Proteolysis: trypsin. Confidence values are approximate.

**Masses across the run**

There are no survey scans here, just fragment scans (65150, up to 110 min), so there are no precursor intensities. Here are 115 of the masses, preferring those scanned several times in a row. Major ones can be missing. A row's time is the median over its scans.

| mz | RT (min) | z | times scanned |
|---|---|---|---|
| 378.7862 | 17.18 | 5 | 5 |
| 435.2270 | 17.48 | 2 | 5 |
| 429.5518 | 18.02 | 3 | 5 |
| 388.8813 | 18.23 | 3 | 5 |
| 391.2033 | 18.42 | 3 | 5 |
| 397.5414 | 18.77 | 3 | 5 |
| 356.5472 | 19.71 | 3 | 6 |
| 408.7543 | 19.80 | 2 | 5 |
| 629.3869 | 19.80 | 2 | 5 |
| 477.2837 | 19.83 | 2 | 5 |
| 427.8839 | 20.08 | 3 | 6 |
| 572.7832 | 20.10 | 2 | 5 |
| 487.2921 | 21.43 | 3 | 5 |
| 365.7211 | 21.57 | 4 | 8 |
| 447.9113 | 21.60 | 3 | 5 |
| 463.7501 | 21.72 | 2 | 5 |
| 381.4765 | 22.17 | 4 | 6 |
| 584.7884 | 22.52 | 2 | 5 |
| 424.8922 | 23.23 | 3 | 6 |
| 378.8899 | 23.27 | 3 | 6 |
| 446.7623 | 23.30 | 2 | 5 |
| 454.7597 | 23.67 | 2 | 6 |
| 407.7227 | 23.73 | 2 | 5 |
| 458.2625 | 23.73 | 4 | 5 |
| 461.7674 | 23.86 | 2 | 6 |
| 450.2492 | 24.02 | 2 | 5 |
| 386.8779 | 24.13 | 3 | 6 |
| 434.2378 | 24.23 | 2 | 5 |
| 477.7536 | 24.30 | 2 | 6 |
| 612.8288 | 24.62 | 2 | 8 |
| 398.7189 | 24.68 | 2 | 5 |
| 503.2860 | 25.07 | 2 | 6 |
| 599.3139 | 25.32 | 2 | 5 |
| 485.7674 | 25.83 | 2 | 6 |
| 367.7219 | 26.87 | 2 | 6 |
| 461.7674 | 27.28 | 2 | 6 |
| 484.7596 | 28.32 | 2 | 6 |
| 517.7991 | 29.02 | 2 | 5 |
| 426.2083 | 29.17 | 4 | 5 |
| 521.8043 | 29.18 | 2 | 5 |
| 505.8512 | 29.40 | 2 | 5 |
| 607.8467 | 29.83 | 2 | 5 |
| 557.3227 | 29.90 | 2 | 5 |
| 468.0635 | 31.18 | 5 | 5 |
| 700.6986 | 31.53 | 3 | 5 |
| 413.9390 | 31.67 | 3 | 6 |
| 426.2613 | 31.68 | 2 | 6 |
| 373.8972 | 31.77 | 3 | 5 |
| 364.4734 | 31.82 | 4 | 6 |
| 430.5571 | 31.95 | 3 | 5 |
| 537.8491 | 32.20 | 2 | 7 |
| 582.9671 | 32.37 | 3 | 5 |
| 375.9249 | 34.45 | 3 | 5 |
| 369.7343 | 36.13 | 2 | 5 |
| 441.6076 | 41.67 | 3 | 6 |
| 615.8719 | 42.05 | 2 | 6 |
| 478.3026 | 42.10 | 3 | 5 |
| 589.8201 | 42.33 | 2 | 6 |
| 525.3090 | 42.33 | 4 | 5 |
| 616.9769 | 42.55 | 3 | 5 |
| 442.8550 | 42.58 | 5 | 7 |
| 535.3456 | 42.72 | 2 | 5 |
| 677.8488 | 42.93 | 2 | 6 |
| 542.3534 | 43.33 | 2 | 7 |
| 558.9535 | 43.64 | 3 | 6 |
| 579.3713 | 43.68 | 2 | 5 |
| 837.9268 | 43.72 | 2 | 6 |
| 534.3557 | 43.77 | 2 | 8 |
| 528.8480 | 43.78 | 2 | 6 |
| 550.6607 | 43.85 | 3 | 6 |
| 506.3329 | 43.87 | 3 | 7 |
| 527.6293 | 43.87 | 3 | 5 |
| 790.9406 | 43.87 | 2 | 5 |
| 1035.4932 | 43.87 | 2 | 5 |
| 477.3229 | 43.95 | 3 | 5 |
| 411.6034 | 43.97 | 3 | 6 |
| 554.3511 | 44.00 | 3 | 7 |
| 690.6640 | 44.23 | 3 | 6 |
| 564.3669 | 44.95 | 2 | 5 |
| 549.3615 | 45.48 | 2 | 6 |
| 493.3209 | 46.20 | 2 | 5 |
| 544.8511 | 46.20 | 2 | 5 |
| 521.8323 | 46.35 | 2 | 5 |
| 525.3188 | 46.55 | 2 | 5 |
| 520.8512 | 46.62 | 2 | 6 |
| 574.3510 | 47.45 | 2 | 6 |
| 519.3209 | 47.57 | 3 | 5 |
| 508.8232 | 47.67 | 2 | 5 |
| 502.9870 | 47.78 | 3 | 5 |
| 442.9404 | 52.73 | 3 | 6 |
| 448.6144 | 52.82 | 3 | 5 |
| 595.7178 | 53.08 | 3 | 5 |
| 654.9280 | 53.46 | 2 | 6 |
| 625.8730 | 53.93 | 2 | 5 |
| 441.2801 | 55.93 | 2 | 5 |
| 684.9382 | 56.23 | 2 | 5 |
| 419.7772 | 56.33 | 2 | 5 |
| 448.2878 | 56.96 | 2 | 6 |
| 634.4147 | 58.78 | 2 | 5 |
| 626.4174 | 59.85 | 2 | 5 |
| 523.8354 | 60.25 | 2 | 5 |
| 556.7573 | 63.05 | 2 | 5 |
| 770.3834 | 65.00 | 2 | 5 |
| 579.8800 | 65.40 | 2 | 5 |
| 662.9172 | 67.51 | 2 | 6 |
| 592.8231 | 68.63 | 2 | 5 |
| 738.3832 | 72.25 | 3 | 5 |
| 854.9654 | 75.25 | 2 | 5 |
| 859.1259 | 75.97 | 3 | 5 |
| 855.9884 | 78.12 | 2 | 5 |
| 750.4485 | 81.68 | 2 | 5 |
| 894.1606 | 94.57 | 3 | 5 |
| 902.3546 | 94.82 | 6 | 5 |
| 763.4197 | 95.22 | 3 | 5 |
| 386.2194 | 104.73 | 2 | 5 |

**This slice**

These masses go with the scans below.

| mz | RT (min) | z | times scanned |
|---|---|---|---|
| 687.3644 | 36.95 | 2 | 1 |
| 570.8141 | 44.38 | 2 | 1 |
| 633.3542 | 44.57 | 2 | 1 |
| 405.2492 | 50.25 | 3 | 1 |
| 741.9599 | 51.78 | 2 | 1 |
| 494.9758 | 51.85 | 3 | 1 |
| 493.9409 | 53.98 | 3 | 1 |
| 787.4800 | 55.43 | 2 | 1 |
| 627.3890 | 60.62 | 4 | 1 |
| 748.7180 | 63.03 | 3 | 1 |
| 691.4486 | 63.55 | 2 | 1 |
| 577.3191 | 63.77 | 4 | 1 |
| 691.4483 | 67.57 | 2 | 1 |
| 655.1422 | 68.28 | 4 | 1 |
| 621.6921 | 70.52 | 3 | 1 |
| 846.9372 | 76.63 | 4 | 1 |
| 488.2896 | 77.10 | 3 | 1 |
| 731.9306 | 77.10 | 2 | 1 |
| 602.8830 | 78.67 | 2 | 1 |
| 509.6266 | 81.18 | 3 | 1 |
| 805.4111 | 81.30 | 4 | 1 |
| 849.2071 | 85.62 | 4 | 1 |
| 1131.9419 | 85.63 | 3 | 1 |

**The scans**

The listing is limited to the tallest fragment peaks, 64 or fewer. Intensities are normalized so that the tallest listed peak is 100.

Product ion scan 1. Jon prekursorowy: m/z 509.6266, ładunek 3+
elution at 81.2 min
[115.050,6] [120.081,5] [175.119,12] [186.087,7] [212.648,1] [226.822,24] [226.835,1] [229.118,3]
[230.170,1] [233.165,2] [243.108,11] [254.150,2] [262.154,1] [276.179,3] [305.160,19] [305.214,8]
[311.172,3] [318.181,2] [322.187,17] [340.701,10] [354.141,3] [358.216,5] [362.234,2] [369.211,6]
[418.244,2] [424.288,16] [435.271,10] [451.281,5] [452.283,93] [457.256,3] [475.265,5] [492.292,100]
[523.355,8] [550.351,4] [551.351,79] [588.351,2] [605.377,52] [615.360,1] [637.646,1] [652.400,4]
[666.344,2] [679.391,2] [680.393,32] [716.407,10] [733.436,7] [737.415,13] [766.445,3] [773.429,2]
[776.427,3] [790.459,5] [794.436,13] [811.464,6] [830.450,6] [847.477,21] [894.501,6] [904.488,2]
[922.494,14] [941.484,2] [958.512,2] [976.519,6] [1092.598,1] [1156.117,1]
Peptide call: (+304.21)-FVEGGQLGIFR
Match confidence: high
Also possible: none
Labelled peaks: 175.12 is y1, 322.19 is y2, 435.27 is y3, 492.29 is y4, 605.38 is y5, 733.44 is y6, 790.46 is y7, 847.48 is y8, 976.52 is y9, 452.28 is b1, 551.35 is b2, 680.39 is b3, 737.42 is b4, 794.44 is b5, 922.49 is b6, 1092.60 is b8, 305.16 is y2-NH3, 418.24 is y3-NH3, 475.27 is y4-NH3, 588.35 is y5-NH3, 716.41 is y6-NH3, 773.43 is y7-NH3, 830.45 is y8-NH3, 958.51 is y9-H2O, 776.43 is b5-H2O, 904.49 is b6-H2O, 424.29 is a1, 523.36 is a2, 652.40 is a3, 766.45 is a5, 894.50 is a6, 115.05 is int. GG, 186.09 is int. GQ, 229.12 is int. VE, 243.11 is int. GGQ, 318.18 is int. GIF, 120.08 is imm F, 305.21 is cleaved tag

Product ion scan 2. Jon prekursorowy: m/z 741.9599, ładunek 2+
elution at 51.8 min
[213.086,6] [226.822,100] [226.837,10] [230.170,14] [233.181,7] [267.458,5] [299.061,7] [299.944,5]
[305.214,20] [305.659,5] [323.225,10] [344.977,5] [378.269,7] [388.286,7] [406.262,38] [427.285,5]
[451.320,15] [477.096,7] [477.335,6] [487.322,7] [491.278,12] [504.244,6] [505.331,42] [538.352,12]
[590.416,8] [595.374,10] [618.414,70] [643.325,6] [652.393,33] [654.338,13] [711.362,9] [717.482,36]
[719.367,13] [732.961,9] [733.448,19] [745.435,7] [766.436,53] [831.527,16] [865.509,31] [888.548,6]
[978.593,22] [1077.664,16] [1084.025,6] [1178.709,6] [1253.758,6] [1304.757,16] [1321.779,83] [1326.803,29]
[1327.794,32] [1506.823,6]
Peptide call: (+304.21)-TVLVNGGSK(+304.21)
Match confidence: high
Also possible: none
Labelled peaks: 451.32 is y1, 538.35 is y2, 595.37 is y3, 652.39 is y4, 766.44 is y5, 865.51 is y6, 978.59 is y7, 1077.66 is y8, 406.26 is b1, 505.33 is b2, 618.41 is b3, 717.48 is b4, 831.53 is b5, 888.55 is b6, 487.32 is b2-H2O, 378.27 is a1, 477.34 is a2, 590.42 is a3, 732.96 is precursor-H2O++, 733.45 is precursor-NH3++, 305.21 is cleaved tag

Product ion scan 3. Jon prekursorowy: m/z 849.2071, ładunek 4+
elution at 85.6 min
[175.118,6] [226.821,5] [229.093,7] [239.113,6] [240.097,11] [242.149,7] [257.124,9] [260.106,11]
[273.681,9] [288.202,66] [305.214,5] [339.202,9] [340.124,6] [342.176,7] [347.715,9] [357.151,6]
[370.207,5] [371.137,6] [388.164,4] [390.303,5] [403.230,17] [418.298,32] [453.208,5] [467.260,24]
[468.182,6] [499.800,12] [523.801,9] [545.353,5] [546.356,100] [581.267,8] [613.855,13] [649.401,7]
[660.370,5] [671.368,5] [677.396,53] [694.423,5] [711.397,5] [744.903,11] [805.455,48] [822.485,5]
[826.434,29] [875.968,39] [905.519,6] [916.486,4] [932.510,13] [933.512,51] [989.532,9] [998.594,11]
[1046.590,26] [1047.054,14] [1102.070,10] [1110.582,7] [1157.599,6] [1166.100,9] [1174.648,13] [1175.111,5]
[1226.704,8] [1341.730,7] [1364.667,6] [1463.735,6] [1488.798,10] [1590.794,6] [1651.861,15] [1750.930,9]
Peptide call: (+304.21)-LQMQQLQQNNIVYFDLDK(+304.21)YDIR
Match confidence: high
Also possible: none
Labelled peaks: 175.12 is y1, 288.20 is y2, 403.23 is y3, 998.59 is y5, 499.80 is y5++, 1226.70 is y7, 613.86 is y7++, 1341.73 is y8, 671.37 is y8++, 1488.80 is y9, 744.90 is y9++, 1651.86 is y10, 826.43 is y10++, 1750.93 is y11, 875.97 is y11++, 932.51 is y12++, 989.53 is y13++, 1110.58 is y15++, 418.30 is b1, 546.36 is b2, 677.40 is b3, 805.46 is b4, 933.51 is b5, 1046.59 is b6, 1174.65 is b7, 1102.07 is y15-NH3++, 1166.10 is y16-NH3++, 660.37 is b3-NH3, 916.49 is b5-NH3, 390.30 is a1, 649.40 is a3, 905.52 is a5, 229.09 is int. NN, 242.15 is int. QL, 257.12 is int. QQ, 260.11 is int. QM, 342.18 is int. NNI, 357.15 is int. QNN, 370.21 is int. QQL, 388.16 is int. QMQ, 711.40 is int. DK(+304.21)Y, 305.21 is cleaved tag

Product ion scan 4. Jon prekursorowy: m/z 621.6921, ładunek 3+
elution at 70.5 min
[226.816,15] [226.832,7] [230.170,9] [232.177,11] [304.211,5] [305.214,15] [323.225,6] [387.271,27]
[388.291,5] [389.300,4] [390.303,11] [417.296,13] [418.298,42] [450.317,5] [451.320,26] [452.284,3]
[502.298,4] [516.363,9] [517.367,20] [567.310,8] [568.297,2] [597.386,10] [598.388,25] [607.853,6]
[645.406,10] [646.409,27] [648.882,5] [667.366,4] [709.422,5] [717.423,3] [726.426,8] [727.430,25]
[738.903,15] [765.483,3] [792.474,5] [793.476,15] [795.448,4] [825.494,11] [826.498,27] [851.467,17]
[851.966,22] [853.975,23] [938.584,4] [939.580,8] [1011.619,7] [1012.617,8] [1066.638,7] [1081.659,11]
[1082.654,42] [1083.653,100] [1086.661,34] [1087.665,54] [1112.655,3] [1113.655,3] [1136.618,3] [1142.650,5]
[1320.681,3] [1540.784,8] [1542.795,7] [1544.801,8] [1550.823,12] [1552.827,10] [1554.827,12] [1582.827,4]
Peptide call: (+304.21)-FDNTK(+304.21)FDLVR
Match confidence: fairly high
Also possible: none
Labelled peaks: 387.27 is y3, 502.30 is y4, 1081.66 is y6, 648.88 is y8++, 452.28 is b1, 567.31 is b2, 607.85 is b5++, 738.90 is b7++, 795.45 is b8++, 305.21 is cleaved tag

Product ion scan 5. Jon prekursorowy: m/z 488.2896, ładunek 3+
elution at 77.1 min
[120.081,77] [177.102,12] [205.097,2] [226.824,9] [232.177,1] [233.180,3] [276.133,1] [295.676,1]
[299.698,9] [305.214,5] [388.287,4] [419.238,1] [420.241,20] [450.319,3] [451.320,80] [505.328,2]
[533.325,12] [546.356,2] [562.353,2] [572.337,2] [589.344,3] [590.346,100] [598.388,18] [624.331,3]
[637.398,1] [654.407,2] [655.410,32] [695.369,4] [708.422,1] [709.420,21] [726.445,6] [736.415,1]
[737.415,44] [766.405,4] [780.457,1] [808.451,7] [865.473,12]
Peptide call: (+304.21)-DLGFAGFK(+304.21)
Match confidence: high
Also possible: none
Labelled peaks: 451.32 is y1, 598.39 is y2, 299.70 is y2++, 655.41 is y3, 726.45 is y4, 420.24 is b1, 533.33 is b2, 590.35 is b3, 737.42 is b4, 808.45 is b5, 865.47 is b6, 637.40 is y3-H2O, 709.42 is y4-NH3, 572.34 is b3-H2O, 505.33 is a2, 562.35 is a3, 780.46 is a5, 177.10 is int. GF-CO, 205.10 is int. GF, 276.13 is int. GFA, 120.08 is imm F, 305.21 is cleaved tag

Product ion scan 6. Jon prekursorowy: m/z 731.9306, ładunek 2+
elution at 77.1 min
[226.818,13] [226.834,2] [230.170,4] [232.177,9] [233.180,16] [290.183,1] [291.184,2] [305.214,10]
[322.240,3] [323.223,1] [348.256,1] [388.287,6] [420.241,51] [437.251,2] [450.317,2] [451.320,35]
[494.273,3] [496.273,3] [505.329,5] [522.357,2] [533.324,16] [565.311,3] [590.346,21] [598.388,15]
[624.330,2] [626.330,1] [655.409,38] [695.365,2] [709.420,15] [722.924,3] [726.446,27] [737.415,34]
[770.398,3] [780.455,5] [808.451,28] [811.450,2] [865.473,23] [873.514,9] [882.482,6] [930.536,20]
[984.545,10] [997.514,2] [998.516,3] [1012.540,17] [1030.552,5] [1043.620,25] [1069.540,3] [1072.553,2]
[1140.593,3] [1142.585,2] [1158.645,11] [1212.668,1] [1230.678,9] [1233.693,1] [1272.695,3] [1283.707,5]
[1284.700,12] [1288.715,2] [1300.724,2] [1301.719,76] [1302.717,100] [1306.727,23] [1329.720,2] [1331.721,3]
Same neutral mass as scan 5, in a different charge state and at about the same time. Shared peaks include scan 5's b3, b4, b5, b6, y1, y2, y3 and y4.
Peptide call: (+304.21)-DLGFAGFK(+304.21)
Match confidence: high
Also possible: none
Labelled peaks: 451.32 is y1, 598.39 is y2, 655.41 is y3, 726.45 is y4, 873.51 is y5, 930.54 is y6, 1043.62 is y7, 420.24 is b1, 533.32 is b2, 590.35 is b3, 737.42 is b4, 808.45 is b5, 865.47 is b6, 1012.54 is b7, 709.42 is y4-NH3, 505.33 is a2, 780.46 is a5, 984.55 is a7, 722.92 is precursor-H2O++, 305.21 is cleaved tag

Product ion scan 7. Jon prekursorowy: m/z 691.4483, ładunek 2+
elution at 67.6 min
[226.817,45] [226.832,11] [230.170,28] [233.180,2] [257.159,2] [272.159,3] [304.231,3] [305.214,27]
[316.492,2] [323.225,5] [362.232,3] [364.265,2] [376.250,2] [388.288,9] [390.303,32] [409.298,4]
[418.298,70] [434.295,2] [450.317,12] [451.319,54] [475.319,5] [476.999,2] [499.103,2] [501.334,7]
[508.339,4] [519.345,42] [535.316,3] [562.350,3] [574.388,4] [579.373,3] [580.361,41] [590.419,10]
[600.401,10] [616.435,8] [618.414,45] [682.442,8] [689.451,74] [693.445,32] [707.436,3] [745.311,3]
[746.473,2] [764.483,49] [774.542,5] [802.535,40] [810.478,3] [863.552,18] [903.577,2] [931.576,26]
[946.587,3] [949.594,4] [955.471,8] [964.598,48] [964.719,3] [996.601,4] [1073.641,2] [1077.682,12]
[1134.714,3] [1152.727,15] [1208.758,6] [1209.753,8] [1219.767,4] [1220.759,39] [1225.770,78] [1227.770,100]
Peptide call: (+304.21)-ITVAIEK(+304.21)
Match confidence: fairly high
Also possible: none
Labelled peaks: 451.32 is y1, 580.36 is y2, 693.45 is y3, 764.48 is y4, 863.55 is y5, 964.60 is y6, 418.30 is b1, 519.35 is b2, 618.41 is b3, 689.45 is b4, 802.54 is b5, 931.58 is b6, 434.30 is y1-NH3, 562.35 is y2-H2O, 746.47 is y4-H2O, 946.59 is y6-H2O, 501.33 is b2-H2O, 600.40 is b3-H2O, 390.30 is a1, 590.42 is a3, 774.54 is a5, 903.58 is a6, 682.44 is precursor-H2O++, 272.16 is int. TVA, 305.21 is cleaved tag

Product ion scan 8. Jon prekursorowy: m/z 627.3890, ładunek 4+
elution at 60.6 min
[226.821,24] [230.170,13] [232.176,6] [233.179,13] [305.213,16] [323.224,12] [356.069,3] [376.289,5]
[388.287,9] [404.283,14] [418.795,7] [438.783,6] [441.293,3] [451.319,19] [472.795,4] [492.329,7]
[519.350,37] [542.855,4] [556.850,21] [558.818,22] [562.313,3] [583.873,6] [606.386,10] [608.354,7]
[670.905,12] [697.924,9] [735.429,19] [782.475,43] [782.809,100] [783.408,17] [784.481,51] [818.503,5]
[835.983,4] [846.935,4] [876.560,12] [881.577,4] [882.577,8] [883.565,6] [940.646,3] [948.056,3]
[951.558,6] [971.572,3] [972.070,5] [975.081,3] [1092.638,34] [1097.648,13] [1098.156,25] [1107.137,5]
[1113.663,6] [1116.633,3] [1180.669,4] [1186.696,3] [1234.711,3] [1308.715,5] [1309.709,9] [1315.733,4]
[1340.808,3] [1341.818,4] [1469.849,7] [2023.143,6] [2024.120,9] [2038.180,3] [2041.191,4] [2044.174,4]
Peptide call: (+304.21)-VK(+304.21)FEVEEPGK(+304.21)K(+304.21)
Match confidence: high
Also possible: none
Labelled peaks: 451.32 is y1, 940.65 is y3, 519.35 is y4++, 583.87 is y5++, 697.92 is y7++, 835.98 is y9++, 404.28 is b1, 418.80 is b2++, 492.33 is b3++, 556.85 is b4++, 606.39 is b5++, 1340.81 is b6, 670.91 is b6++, 1469.85 is b7, 735.43 is b7++, 376.29 is a1, 305.21 is cleaved tag, 1341.82 is b6 isotope

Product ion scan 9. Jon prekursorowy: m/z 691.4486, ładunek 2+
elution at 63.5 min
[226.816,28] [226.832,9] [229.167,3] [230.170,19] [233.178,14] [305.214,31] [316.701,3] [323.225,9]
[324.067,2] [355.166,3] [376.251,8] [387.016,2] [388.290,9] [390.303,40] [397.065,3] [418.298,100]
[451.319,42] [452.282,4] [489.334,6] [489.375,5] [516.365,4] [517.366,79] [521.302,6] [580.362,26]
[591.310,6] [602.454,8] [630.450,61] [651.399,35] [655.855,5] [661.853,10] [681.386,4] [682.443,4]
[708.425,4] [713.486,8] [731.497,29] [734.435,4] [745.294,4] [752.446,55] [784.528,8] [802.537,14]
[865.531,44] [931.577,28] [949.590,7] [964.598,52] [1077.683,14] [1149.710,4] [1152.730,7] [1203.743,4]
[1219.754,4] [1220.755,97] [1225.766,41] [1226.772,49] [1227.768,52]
Peptide call: (+304.21)-IVITAEK(+304.21)
Match confidence: high
Also possible: none
Labelled peaks: 451.32 is y1, 580.36 is y2, 651.40 is y3, 752.45 is y4, 865.53 is y5, 964.60 is y6, 418.30 is b1, 517.37 is b2, 630.45 is b3, 731.50 is b4, 802.54 is b5, 931.58 is b6, 734.44 is y4-H2O, 713.49 is b4-H2O, 784.53 is b5-H2O, 390.30 is a1, 489.38 is a2, 602.45 is a3, 682.44 is precursor-H2O++, 305.21 is cleaved tag

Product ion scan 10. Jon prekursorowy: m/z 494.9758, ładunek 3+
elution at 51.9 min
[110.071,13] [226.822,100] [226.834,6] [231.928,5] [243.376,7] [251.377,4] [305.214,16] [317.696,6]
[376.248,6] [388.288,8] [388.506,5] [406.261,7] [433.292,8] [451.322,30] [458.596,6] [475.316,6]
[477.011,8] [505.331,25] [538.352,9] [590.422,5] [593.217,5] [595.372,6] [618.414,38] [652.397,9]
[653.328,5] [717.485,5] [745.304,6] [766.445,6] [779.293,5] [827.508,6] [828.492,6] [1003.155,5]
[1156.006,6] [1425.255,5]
The same neutral mass as scan 2, in a different charge state and at about the same time. Recurring here: that scan's b2, b3, b4, y1, y2, y3, y4 and y5.
Peptide call: (+304.21)-TVLVNGGSK(+304.21)
Match confidence: high
Also possible: none
Labelled peaks: 451.32 is y1, 538.35 is y2, 595.37 is y3, 652.40 is y4, 766.45 is y5, 406.26 is b1, 505.33 is b2, 618.41 is b3, 717.49 is b4, 317.70 is y4-H2O++, 590.42 is a3, 305.21 is cleaved tag

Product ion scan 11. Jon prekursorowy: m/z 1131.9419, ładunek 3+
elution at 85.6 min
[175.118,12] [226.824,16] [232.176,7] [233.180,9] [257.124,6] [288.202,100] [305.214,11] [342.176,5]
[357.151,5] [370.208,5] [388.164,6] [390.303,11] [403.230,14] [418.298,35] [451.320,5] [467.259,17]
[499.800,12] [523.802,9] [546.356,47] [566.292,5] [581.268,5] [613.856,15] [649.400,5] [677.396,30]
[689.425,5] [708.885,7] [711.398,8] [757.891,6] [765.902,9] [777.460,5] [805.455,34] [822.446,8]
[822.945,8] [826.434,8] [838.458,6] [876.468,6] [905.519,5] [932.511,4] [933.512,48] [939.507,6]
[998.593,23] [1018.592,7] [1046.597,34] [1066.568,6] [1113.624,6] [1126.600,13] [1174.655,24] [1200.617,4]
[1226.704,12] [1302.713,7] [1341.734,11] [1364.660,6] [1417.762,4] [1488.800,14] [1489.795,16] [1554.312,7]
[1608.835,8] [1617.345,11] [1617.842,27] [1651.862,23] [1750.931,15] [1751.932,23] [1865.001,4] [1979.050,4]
Same neutral mass as scan 3, in a different charge state and at about the same time. Shared peaks include that scan's y7, y7++, y8, y9, y10, y10++, y11 and y12++.
Peptide call: (+304.21)-LQMQQLQQNNIVYFDLDK(+304.21)YDIR
Match confidence: high
Also possible: none
Labelled peaks: 175.12 is y1, 288.20 is y2, 403.23 is y3, 566.29 is y4, 998.59 is y5, 499.80 is y5++, 1113.62 is y6, 1226.70 is y7, 613.86 is y7++, 1341.73 is y8, 1488.80 is y9, 1651.86 is y10, 826.43 is y10++, 1750.93 is y11, 932.51 is y12++, 418.30 is b1, 546.36 is b2, 677.40 is b3, 805.46 is b4, 933.51 is b5, 1046.60 is b6, 1174.66 is b7, 1302.71 is b8, 390.30 is a1, 649.40 is a3, 777.46 is a4, 905.52 is a5, 257.12 is int. QQ, 342.18 is int. NNI, 357.15 is int. QNN, 370.21 is int. QQL, 388.16 is int. QMQ, 711.40 is int. DK(+304.21)Y, 305.21 is cleaved tag, 1489.80 is y9 isotope, 1751.93 is y11 isotope

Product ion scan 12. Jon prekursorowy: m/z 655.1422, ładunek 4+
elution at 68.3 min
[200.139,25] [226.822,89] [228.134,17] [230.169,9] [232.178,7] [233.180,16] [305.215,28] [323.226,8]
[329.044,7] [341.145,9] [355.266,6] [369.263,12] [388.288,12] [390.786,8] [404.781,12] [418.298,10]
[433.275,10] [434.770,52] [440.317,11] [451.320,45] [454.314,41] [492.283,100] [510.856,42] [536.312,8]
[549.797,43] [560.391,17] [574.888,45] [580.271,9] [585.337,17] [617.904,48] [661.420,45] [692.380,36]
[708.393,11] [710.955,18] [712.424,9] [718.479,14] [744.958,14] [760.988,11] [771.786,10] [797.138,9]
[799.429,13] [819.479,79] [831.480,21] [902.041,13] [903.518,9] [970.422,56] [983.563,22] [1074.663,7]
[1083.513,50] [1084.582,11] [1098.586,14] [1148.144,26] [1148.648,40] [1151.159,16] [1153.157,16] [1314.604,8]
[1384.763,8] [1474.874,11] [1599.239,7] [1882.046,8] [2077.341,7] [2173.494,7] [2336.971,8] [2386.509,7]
Peptide call: (+304.21)-K(+304.21)AVLVDSVVDDK(+304.21)FNR
Match confidence: high
Also possible: none
Labelled peaks: 434.77 is y4++, 983.56 is y5, 492.28 is y5++, 1098.59 is y6, 549.80 is y6++, 692.38 is y9++, 799.43 is y11++, 369.26 is b1++, 404.78 is b2++, 454.31 is b3++, 510.86 is b4++, 560.39 is b5++, 617.90 is b6++, 661.42 is b7++, 710.96 is b8++, 305.22 is cleaved tag

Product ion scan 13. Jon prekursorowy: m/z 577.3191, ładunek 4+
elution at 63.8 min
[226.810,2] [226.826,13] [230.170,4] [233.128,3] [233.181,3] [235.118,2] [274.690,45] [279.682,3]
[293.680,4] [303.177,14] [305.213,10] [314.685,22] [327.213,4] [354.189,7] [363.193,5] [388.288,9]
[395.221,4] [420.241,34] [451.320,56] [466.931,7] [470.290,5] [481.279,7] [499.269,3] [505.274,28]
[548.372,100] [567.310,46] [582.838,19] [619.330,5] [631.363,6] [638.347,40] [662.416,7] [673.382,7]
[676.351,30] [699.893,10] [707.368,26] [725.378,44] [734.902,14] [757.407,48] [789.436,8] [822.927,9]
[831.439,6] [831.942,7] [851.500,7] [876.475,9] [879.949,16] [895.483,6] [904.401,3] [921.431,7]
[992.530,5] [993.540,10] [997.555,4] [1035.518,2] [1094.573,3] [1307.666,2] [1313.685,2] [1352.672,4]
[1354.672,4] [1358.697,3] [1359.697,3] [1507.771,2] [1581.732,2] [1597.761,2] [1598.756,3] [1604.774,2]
Peptide call: (+304.21)-DFASLGLRPHDMNPK(+304.21)
Match confidence: high
Also possible: none
Labelled peaks: 451.32 is y1, 548.37 is y2, 274.69 is y2++, 662.42 is y3, 734.90 is y10++, 420.24 is b1, 567.31 is b2, 638.35 is b3, 725.38 is b4, 895.48 is b6, 582.84 is b8++, 631.36 is b9++, 699.89 is b10++, 466.93 is b10+++, 757.41 is b11++, 505.27 is b11+++, 822.93 is b12++, 879.95 is b13++, 707.37 is b4-H2O, 235.12 is int. PH, 327.21 is int. GLR, 305.21 is cleaved tag

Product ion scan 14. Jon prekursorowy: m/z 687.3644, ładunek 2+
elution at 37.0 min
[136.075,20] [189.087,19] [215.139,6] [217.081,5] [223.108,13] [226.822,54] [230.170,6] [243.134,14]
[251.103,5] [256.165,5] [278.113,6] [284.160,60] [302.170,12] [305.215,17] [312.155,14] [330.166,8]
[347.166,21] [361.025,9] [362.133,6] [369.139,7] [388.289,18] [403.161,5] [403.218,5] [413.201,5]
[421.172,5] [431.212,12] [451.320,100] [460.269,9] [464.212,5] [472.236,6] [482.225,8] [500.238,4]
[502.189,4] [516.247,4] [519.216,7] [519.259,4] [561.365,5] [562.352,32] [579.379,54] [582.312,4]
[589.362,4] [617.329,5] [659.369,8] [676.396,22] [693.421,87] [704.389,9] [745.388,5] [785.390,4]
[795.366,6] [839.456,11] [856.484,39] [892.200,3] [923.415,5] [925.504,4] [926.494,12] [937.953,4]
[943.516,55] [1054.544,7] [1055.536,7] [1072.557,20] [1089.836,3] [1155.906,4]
Peptide call: STIESYNQK(+304.21)
Match confidence: high
Also possible: none
Labelled peaks: 451.32 is y1, 579.38 is y2, 693.42 is y3, 856.48 is y4, 943.52 is y5, 1072.56 is y6, 189.09 is b2, 302.17 is b3, 431.21 is b4, 923.42 is b8, 561.37 is y2-H2O, 562.35 is y2-NH3, 676.40 is y3-NH3, 839.46 is y4-NH3, 925.50 is y5-H2O, 926.49 is y5-NH3, 1054.54 is y6-H2O, 1055.54 is y6-NH3, 284.16 is b3-H2O, 413.20 is b4-H2O, 500.24 is b5-H2O, 403.22 is a4, 215.14 is int. TI, 217.08 is int. ES, 223.11 is int. SY-CO, 243.13 is int. IE, 251.10 is int. SY, 278.11 is int. YN, 312.16 is int. IES-H2O, 330.17 is int. IES, 136.08 is imm Y, 305.22 is cleaved tag

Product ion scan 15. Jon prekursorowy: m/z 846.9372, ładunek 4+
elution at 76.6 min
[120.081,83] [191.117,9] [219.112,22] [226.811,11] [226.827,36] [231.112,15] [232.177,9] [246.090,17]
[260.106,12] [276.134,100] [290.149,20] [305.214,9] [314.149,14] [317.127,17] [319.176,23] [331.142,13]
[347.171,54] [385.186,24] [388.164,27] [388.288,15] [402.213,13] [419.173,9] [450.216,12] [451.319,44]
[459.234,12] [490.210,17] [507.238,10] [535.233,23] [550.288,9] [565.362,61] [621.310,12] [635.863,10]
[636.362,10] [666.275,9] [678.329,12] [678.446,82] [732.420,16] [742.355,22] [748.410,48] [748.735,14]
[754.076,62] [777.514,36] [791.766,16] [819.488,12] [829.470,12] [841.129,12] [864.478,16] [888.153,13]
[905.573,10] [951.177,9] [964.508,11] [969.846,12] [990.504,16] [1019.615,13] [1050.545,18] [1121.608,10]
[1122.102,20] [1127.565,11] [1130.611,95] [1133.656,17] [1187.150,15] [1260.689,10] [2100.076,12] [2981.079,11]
Peptide call: GAFAMGGMAAFIPSK(+304.21)DEEHNNQVLNK(+304.21)
Match confidence: high
Also possible: none
Labelled peaks: 451.32 is y1, 565.36 is y2, 678.45 is y3, 777.51 is y4, 905.57 is y5, 1019.62 is y6, 1133.66 is y7, 635.86 is y8++, 1130.61 is y14++, 754.08 is y14+++, 1187.15 is y15++, 791.77 is y15+++, 1260.69 is y16++, 864.48 is y17+++, 888.15 is y18+++, 969.85 is y21+++, 276.13 is b3, 347.17 is b4, 535.23 is b6, 1121.61 is y14-H2O++, 1122.10 is y14-NH3++, 319.18 is a4, 507.24 is a6, 191.12 is int. AF-CO, 219.11 is int. AF, 246.09 is int. MGG, 260.11 is int. AMG, 290.15 is int. AFA, 317.13 is int. AMGG, 331.14 is int. GMAA, 732.42 is int. PSK(+304.21)D, 990.50 is int. PSK(+304.21)DEE, 120.08 is imm F, 305.21 is cleaved tag, 636.36 is y8++ isotope

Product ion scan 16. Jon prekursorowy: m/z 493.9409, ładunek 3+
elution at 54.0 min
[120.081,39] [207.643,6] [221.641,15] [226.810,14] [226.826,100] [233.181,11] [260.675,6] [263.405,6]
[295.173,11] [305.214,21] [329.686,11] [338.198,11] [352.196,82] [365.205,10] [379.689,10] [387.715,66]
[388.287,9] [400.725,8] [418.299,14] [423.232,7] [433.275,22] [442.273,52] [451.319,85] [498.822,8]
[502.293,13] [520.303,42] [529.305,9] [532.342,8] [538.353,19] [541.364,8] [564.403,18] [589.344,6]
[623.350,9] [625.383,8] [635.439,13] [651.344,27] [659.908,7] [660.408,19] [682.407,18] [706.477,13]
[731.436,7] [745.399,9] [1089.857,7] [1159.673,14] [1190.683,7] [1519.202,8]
Peptide call: (+304.21)-QSMFGSSK(+304.21)
Match confidence: high
Also possible: none
Labelled peaks: 451.32 is y1, 538.35 is y2, 625.38 is y3, 682.41 is y4, 433.28 is b1, 520.30 is b2, 651.34 is b3, 260.68 is y2-H2O++, 502.29 is b2-H2O, 623.35 is a3, 120.08 is imm F, 305.21 is cleaved tag

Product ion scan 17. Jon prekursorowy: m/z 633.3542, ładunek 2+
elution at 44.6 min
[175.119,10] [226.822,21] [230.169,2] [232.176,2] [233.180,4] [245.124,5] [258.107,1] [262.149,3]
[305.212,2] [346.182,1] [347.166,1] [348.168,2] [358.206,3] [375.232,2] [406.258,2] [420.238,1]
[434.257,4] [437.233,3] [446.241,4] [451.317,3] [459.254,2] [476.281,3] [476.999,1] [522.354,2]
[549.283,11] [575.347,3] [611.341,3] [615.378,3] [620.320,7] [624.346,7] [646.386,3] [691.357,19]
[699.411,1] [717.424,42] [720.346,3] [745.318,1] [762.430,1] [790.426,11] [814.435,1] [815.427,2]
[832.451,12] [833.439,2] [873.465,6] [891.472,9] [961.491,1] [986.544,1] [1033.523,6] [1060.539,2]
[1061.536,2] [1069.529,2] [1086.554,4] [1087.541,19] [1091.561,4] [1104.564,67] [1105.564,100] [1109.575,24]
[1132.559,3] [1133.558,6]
Peptide call: (+304.21)-EDAAVTLSR
Match confidence: high
Also possible: none
Labelled peaks: 175.12 is y1, 262.15 is y2, 375.23 is y3, 476.28 is y4, 575.35 is y5, 646.39 is y6, 717.42 is y7, 832.45 is y8, 434.26 is b1, 549.28 is b2, 620.32 is b3, 691.36 is b4, 790.43 is b5, 891.47 is b6, 245.12 is y2-NH3, 358.21 is y3-NH3, 459.25 is y4-NH3, 699.41 is y7-H2O, 814.44 is y8-H2O, 815.43 is y8-NH3, 873.47 is b6-H2O, 986.54 is b7-H2O, 406.26 is a1, 762.43 is a5, 624.35 is precursor-H2O++, 258.11 is int. DAA, 305.21 is cleaved tag

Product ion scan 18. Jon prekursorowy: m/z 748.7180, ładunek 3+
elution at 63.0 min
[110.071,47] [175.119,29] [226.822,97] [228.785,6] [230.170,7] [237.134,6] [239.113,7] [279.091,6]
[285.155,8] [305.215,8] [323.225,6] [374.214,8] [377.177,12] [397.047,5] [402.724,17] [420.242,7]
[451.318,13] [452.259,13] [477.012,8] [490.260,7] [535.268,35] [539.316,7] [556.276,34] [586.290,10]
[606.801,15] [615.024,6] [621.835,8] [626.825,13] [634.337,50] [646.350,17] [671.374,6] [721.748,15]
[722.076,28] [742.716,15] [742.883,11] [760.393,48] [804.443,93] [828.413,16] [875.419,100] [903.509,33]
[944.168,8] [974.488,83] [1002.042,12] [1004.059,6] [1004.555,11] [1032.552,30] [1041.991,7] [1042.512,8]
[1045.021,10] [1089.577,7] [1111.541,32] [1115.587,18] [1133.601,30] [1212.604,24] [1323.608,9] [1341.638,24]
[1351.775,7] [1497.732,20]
Peptide call: (+304.21)-DDVLGVETHVDNGVISDR
Match confidence: high
Also possible: none
Labelled peaks: 175.12 is y1, 377.18 is y3, 490.26 is y4, 646.35 is y6, 760.39 is y7, 875.42 is y8, 974.49 is y9, 1111.54 is y10, 556.28 is y10++, 1212.60 is y11, 606.80 is y11++, 1341.64 is y12, 1497.73 is y14, 420.24 is b1, 535.27 is b2, 634.34 is b3, 804.44 is b5, 903.51 is b6, 1032.55 is b7, 1133.60 is b8, 742.88 is b11++, 828.41 is b13++, 1115.59 is b8-H2O, 626.83 is b9-H2O++, 1004.56 is a7, 742.72 is precursor-H2O+++, 237.13 is int. HV, 239.11 is int. TH, 110.07 is imm H, 305.22 is cleaved tag

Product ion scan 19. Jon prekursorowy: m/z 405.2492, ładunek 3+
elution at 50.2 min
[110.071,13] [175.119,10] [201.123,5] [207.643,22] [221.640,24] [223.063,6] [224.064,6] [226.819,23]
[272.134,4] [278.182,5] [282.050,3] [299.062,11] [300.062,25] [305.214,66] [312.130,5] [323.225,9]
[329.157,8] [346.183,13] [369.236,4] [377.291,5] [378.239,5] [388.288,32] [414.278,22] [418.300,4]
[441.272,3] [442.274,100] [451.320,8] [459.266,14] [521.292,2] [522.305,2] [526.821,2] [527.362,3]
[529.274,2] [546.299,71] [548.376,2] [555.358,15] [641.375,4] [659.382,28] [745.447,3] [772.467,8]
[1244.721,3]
Peptide call: (+304.21)-HLLSIGNR
Match confidence: high
Also possible: none
Labelled peaks: 175.12 is y1, 346.18 is y3, 459.27 is y4, 546.30 is y5, 659.38 is y6, 772.47 is y7, 442.27 is b1, 221.64 is b1++, 555.36 is b2, 278.18 is b2++, 378.24 is b4++, 272.13 is y2-NH3, 329.16 is y3-NH3, 529.27 is y5-NH3, 641.38 is y6-H2O, 369.24 is b4-H2O++, 414.28 is a1, 527.36 is a2, 201.12 is int. LS, 110.07 is imm H, 305.21 is cleaved tag

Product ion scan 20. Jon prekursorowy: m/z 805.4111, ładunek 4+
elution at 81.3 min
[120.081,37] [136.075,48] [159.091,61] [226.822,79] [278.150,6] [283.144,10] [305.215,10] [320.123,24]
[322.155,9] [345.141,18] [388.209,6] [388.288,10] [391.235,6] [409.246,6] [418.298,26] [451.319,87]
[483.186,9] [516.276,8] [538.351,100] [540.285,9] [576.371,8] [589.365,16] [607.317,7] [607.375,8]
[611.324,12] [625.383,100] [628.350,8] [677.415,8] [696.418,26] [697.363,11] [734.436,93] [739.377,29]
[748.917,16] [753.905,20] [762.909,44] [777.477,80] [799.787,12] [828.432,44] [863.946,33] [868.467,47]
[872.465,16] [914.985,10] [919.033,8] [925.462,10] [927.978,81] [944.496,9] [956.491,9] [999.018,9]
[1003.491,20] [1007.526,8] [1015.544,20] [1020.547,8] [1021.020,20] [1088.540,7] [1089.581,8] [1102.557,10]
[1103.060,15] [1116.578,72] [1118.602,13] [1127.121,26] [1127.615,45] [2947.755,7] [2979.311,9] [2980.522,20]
Peptide call: ATGDIATVHHLPPTLMAQWYFGDASSK(+304.21)
Match confidence: high
Also possible: none
Labelled peaks: 451.32 is y1, 538.35 is y2, 625.38 is y3, 696.42 is y4, 868.47 is y6, 1015.54 is y7, 345.14 is b4, 1003.49 is b10, 1116.58 is b11, 607.32 is b12++, 762.91 is b15++, 828.43 is b16++, 863.95 is b17++, 927.98 is b18++, 1021.02 is b19++, 1102.56 is b20++, 607.38 is y3-H2O, 697.36 is b14-H2O++, 753.91 is b15-H2O++, 320.12 is int. FGD, 388.21 is int. HHL, 409.25 is int. LPPT, 483.19 is int. YFGD, 540.29 is int. PPTLM, 611.32 is int. PPTLMA, 120.08 is imm F, 136.08 is imm Y, 159.09 is imm W, 305.22 is cleaved tag, 1103.06 is b20++ isotope

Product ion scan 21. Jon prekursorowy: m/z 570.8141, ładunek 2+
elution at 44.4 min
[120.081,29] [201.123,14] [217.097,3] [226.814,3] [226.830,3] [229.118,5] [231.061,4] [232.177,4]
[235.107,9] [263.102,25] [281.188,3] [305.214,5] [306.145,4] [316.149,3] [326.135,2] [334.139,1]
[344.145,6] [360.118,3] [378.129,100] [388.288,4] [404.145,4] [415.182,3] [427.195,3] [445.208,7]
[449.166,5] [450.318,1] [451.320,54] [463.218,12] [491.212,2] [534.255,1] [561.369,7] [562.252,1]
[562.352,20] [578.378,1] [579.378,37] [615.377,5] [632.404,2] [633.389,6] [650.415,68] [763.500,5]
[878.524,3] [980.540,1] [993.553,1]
Peptide call: FDDIAQK(+304.21)
Match confidence: high
Also possible: none
Labelled peaks: 451.32 is y1, 579.38 is y2, 650.42 is y3, 763.50 is y4, 878.52 is y5, 993.55 is y6, 263.10 is b2, 378.13 is b3, 491.21 is b4, 562.25 is b5, 561.37 is y2-H2O, 562.35 is y2-NH3, 632.40 is y3-H2O, 633.39 is y3-NH3, 360.12 is b3-H2O, 235.11 is a2, 463.22 is a4, 534.26 is a5, 201.12 is int. DI-CO, 229.12 is int. DI, 231.06 is int. DD, 344.15 is int. DDI, 415.18 is int. DDIA, 120.08 is imm F, 305.21 is cleaved tag

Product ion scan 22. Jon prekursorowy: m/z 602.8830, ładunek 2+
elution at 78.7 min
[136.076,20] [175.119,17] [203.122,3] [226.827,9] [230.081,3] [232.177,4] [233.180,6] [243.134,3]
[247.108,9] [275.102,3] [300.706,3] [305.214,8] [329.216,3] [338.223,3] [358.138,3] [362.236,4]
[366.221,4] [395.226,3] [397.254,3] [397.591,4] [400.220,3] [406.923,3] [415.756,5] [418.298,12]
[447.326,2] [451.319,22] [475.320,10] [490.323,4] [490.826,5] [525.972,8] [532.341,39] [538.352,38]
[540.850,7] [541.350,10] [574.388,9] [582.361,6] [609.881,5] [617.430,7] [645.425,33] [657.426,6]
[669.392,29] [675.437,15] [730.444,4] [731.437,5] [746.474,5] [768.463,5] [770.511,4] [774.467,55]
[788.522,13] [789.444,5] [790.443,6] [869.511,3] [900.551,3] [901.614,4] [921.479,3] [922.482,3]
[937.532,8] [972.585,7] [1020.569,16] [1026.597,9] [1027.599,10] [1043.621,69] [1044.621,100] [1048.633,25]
Peptide call: (+304.21)-GIVTLLER
Match confidence: fairly high
Also possible: none
Labelled peaks: 175.12 is y1, 730.44 is y6, 362.24 is b1, 475.32 is b2, 574.39 is b3, 675.44 is b4, 788.52 is b5, 400.22 is y3-NH3, 657.43 is b4-H2O, 770.51 is b5-H2O, 447.33 is a2, 305.21 is cleaved tag
Likely co-fragmented peptide: (+304.21)-LNLEYTVMSK(+304.21) [z=3] - 451.32 is y1, 532.34 is b2, 538.35 is y2, 645.43 is b3, 669.39 is y3, 768.46 is y4, 774.47 is b4, 869.51 is y5, 937.53 is b5

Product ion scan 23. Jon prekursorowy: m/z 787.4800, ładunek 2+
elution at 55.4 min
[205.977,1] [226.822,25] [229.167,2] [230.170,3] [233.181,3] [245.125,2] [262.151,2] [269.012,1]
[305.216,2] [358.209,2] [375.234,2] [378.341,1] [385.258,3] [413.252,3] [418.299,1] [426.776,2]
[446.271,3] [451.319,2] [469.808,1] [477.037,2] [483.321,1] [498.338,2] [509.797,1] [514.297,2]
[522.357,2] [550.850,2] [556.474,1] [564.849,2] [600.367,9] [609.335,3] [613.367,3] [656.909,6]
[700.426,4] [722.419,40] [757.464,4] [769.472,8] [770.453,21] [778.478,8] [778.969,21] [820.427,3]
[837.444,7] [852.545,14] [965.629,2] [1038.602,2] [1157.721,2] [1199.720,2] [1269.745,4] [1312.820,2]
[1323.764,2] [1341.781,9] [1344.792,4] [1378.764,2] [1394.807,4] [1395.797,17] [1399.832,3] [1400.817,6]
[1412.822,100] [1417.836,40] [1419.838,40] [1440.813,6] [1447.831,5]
Peptide call: (+304.21)-K(+304.21)DLYALSR
Match confidence: high
Also possible: none
Labelled peaks: 262.15 is y2, 375.23 is y3, 446.27 is y4, 609.34 is y5, 722.42 is y6, 837.44 is y7, 852.55 is b2, 965.63 is b3, 564.85 is b4++, 1199.72 is b5, 600.37 is b5++, 1312.82 is b6, 656.91 is b6++, 1399.83 is b7, 700.43 is b7++, 245.13 is y2-NH3, 358.21 is y3-NH3, 820.43 is y7-NH3, 778.48 is precursor-H2O++, 778.97 is precursor-NH3++, 305.22 is cleaved tag

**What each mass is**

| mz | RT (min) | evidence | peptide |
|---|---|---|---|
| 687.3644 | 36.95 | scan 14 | STIESYNQK(+304.21) |
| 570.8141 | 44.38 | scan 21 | FDDIAQK(+304.21) |
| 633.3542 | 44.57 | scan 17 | (+304.21)-EDAAVTLSR |
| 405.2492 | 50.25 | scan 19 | (+304.21)-HLLSIGNR |
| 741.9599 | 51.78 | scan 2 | (+304.21)-TVLVNGGSK(+304.21) |
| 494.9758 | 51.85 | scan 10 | (+304.21)-TVLVNGGSK(+304.21) |
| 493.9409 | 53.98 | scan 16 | (+304.21)-QSMFGSSK(+304.21) |
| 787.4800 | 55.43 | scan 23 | (+304.21)-K(+304.21)DLYALSR |
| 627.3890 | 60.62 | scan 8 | (+304.21)-VK(+304.21)FEVEEPGK(+304.21)K(+304.21) |
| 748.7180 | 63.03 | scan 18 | (+304.21)-DDVLGVETHVDNGVISDR |
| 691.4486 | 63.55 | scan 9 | (+304.21)-IVITAEK(+304.21) |
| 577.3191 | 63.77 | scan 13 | (+304.21)-DFASLGLRPHDMNPK(+304.21) |
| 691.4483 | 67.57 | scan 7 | (+304.21)-ITVAIEK(+304.21) |
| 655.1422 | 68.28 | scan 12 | (+304.21)-K(+304.21)AVLVDSVVDDK(+304.21)FNR |
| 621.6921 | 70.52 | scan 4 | (+304.21)-FDNTK(+304.21)FDLVR |
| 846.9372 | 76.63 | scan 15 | GAFAMGGMAAFIPSK(+304.21)DEEHNNQVLNK(+304.21) |
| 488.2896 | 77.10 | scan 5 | (+304.21)-DLGFAGFK(+304.21) |
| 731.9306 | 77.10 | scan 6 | (+304.21)-DLGFAGFK(+304.21) |
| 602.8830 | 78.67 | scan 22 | (+304.21)-GIVTLLER |
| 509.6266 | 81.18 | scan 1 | (+304.21)-FVEGGQLGIFR |
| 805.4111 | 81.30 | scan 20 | ATGDIATVHHLPPTLMAQWYFGDASSK(+304.21) |
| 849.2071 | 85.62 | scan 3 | (+304.21)-LQMQQLQQNNIVYFDLDK(+304.21)YDIR |
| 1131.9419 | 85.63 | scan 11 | (+304.21)-LQMQQLQQNNIVYFDLDK(+304.21)YDIR |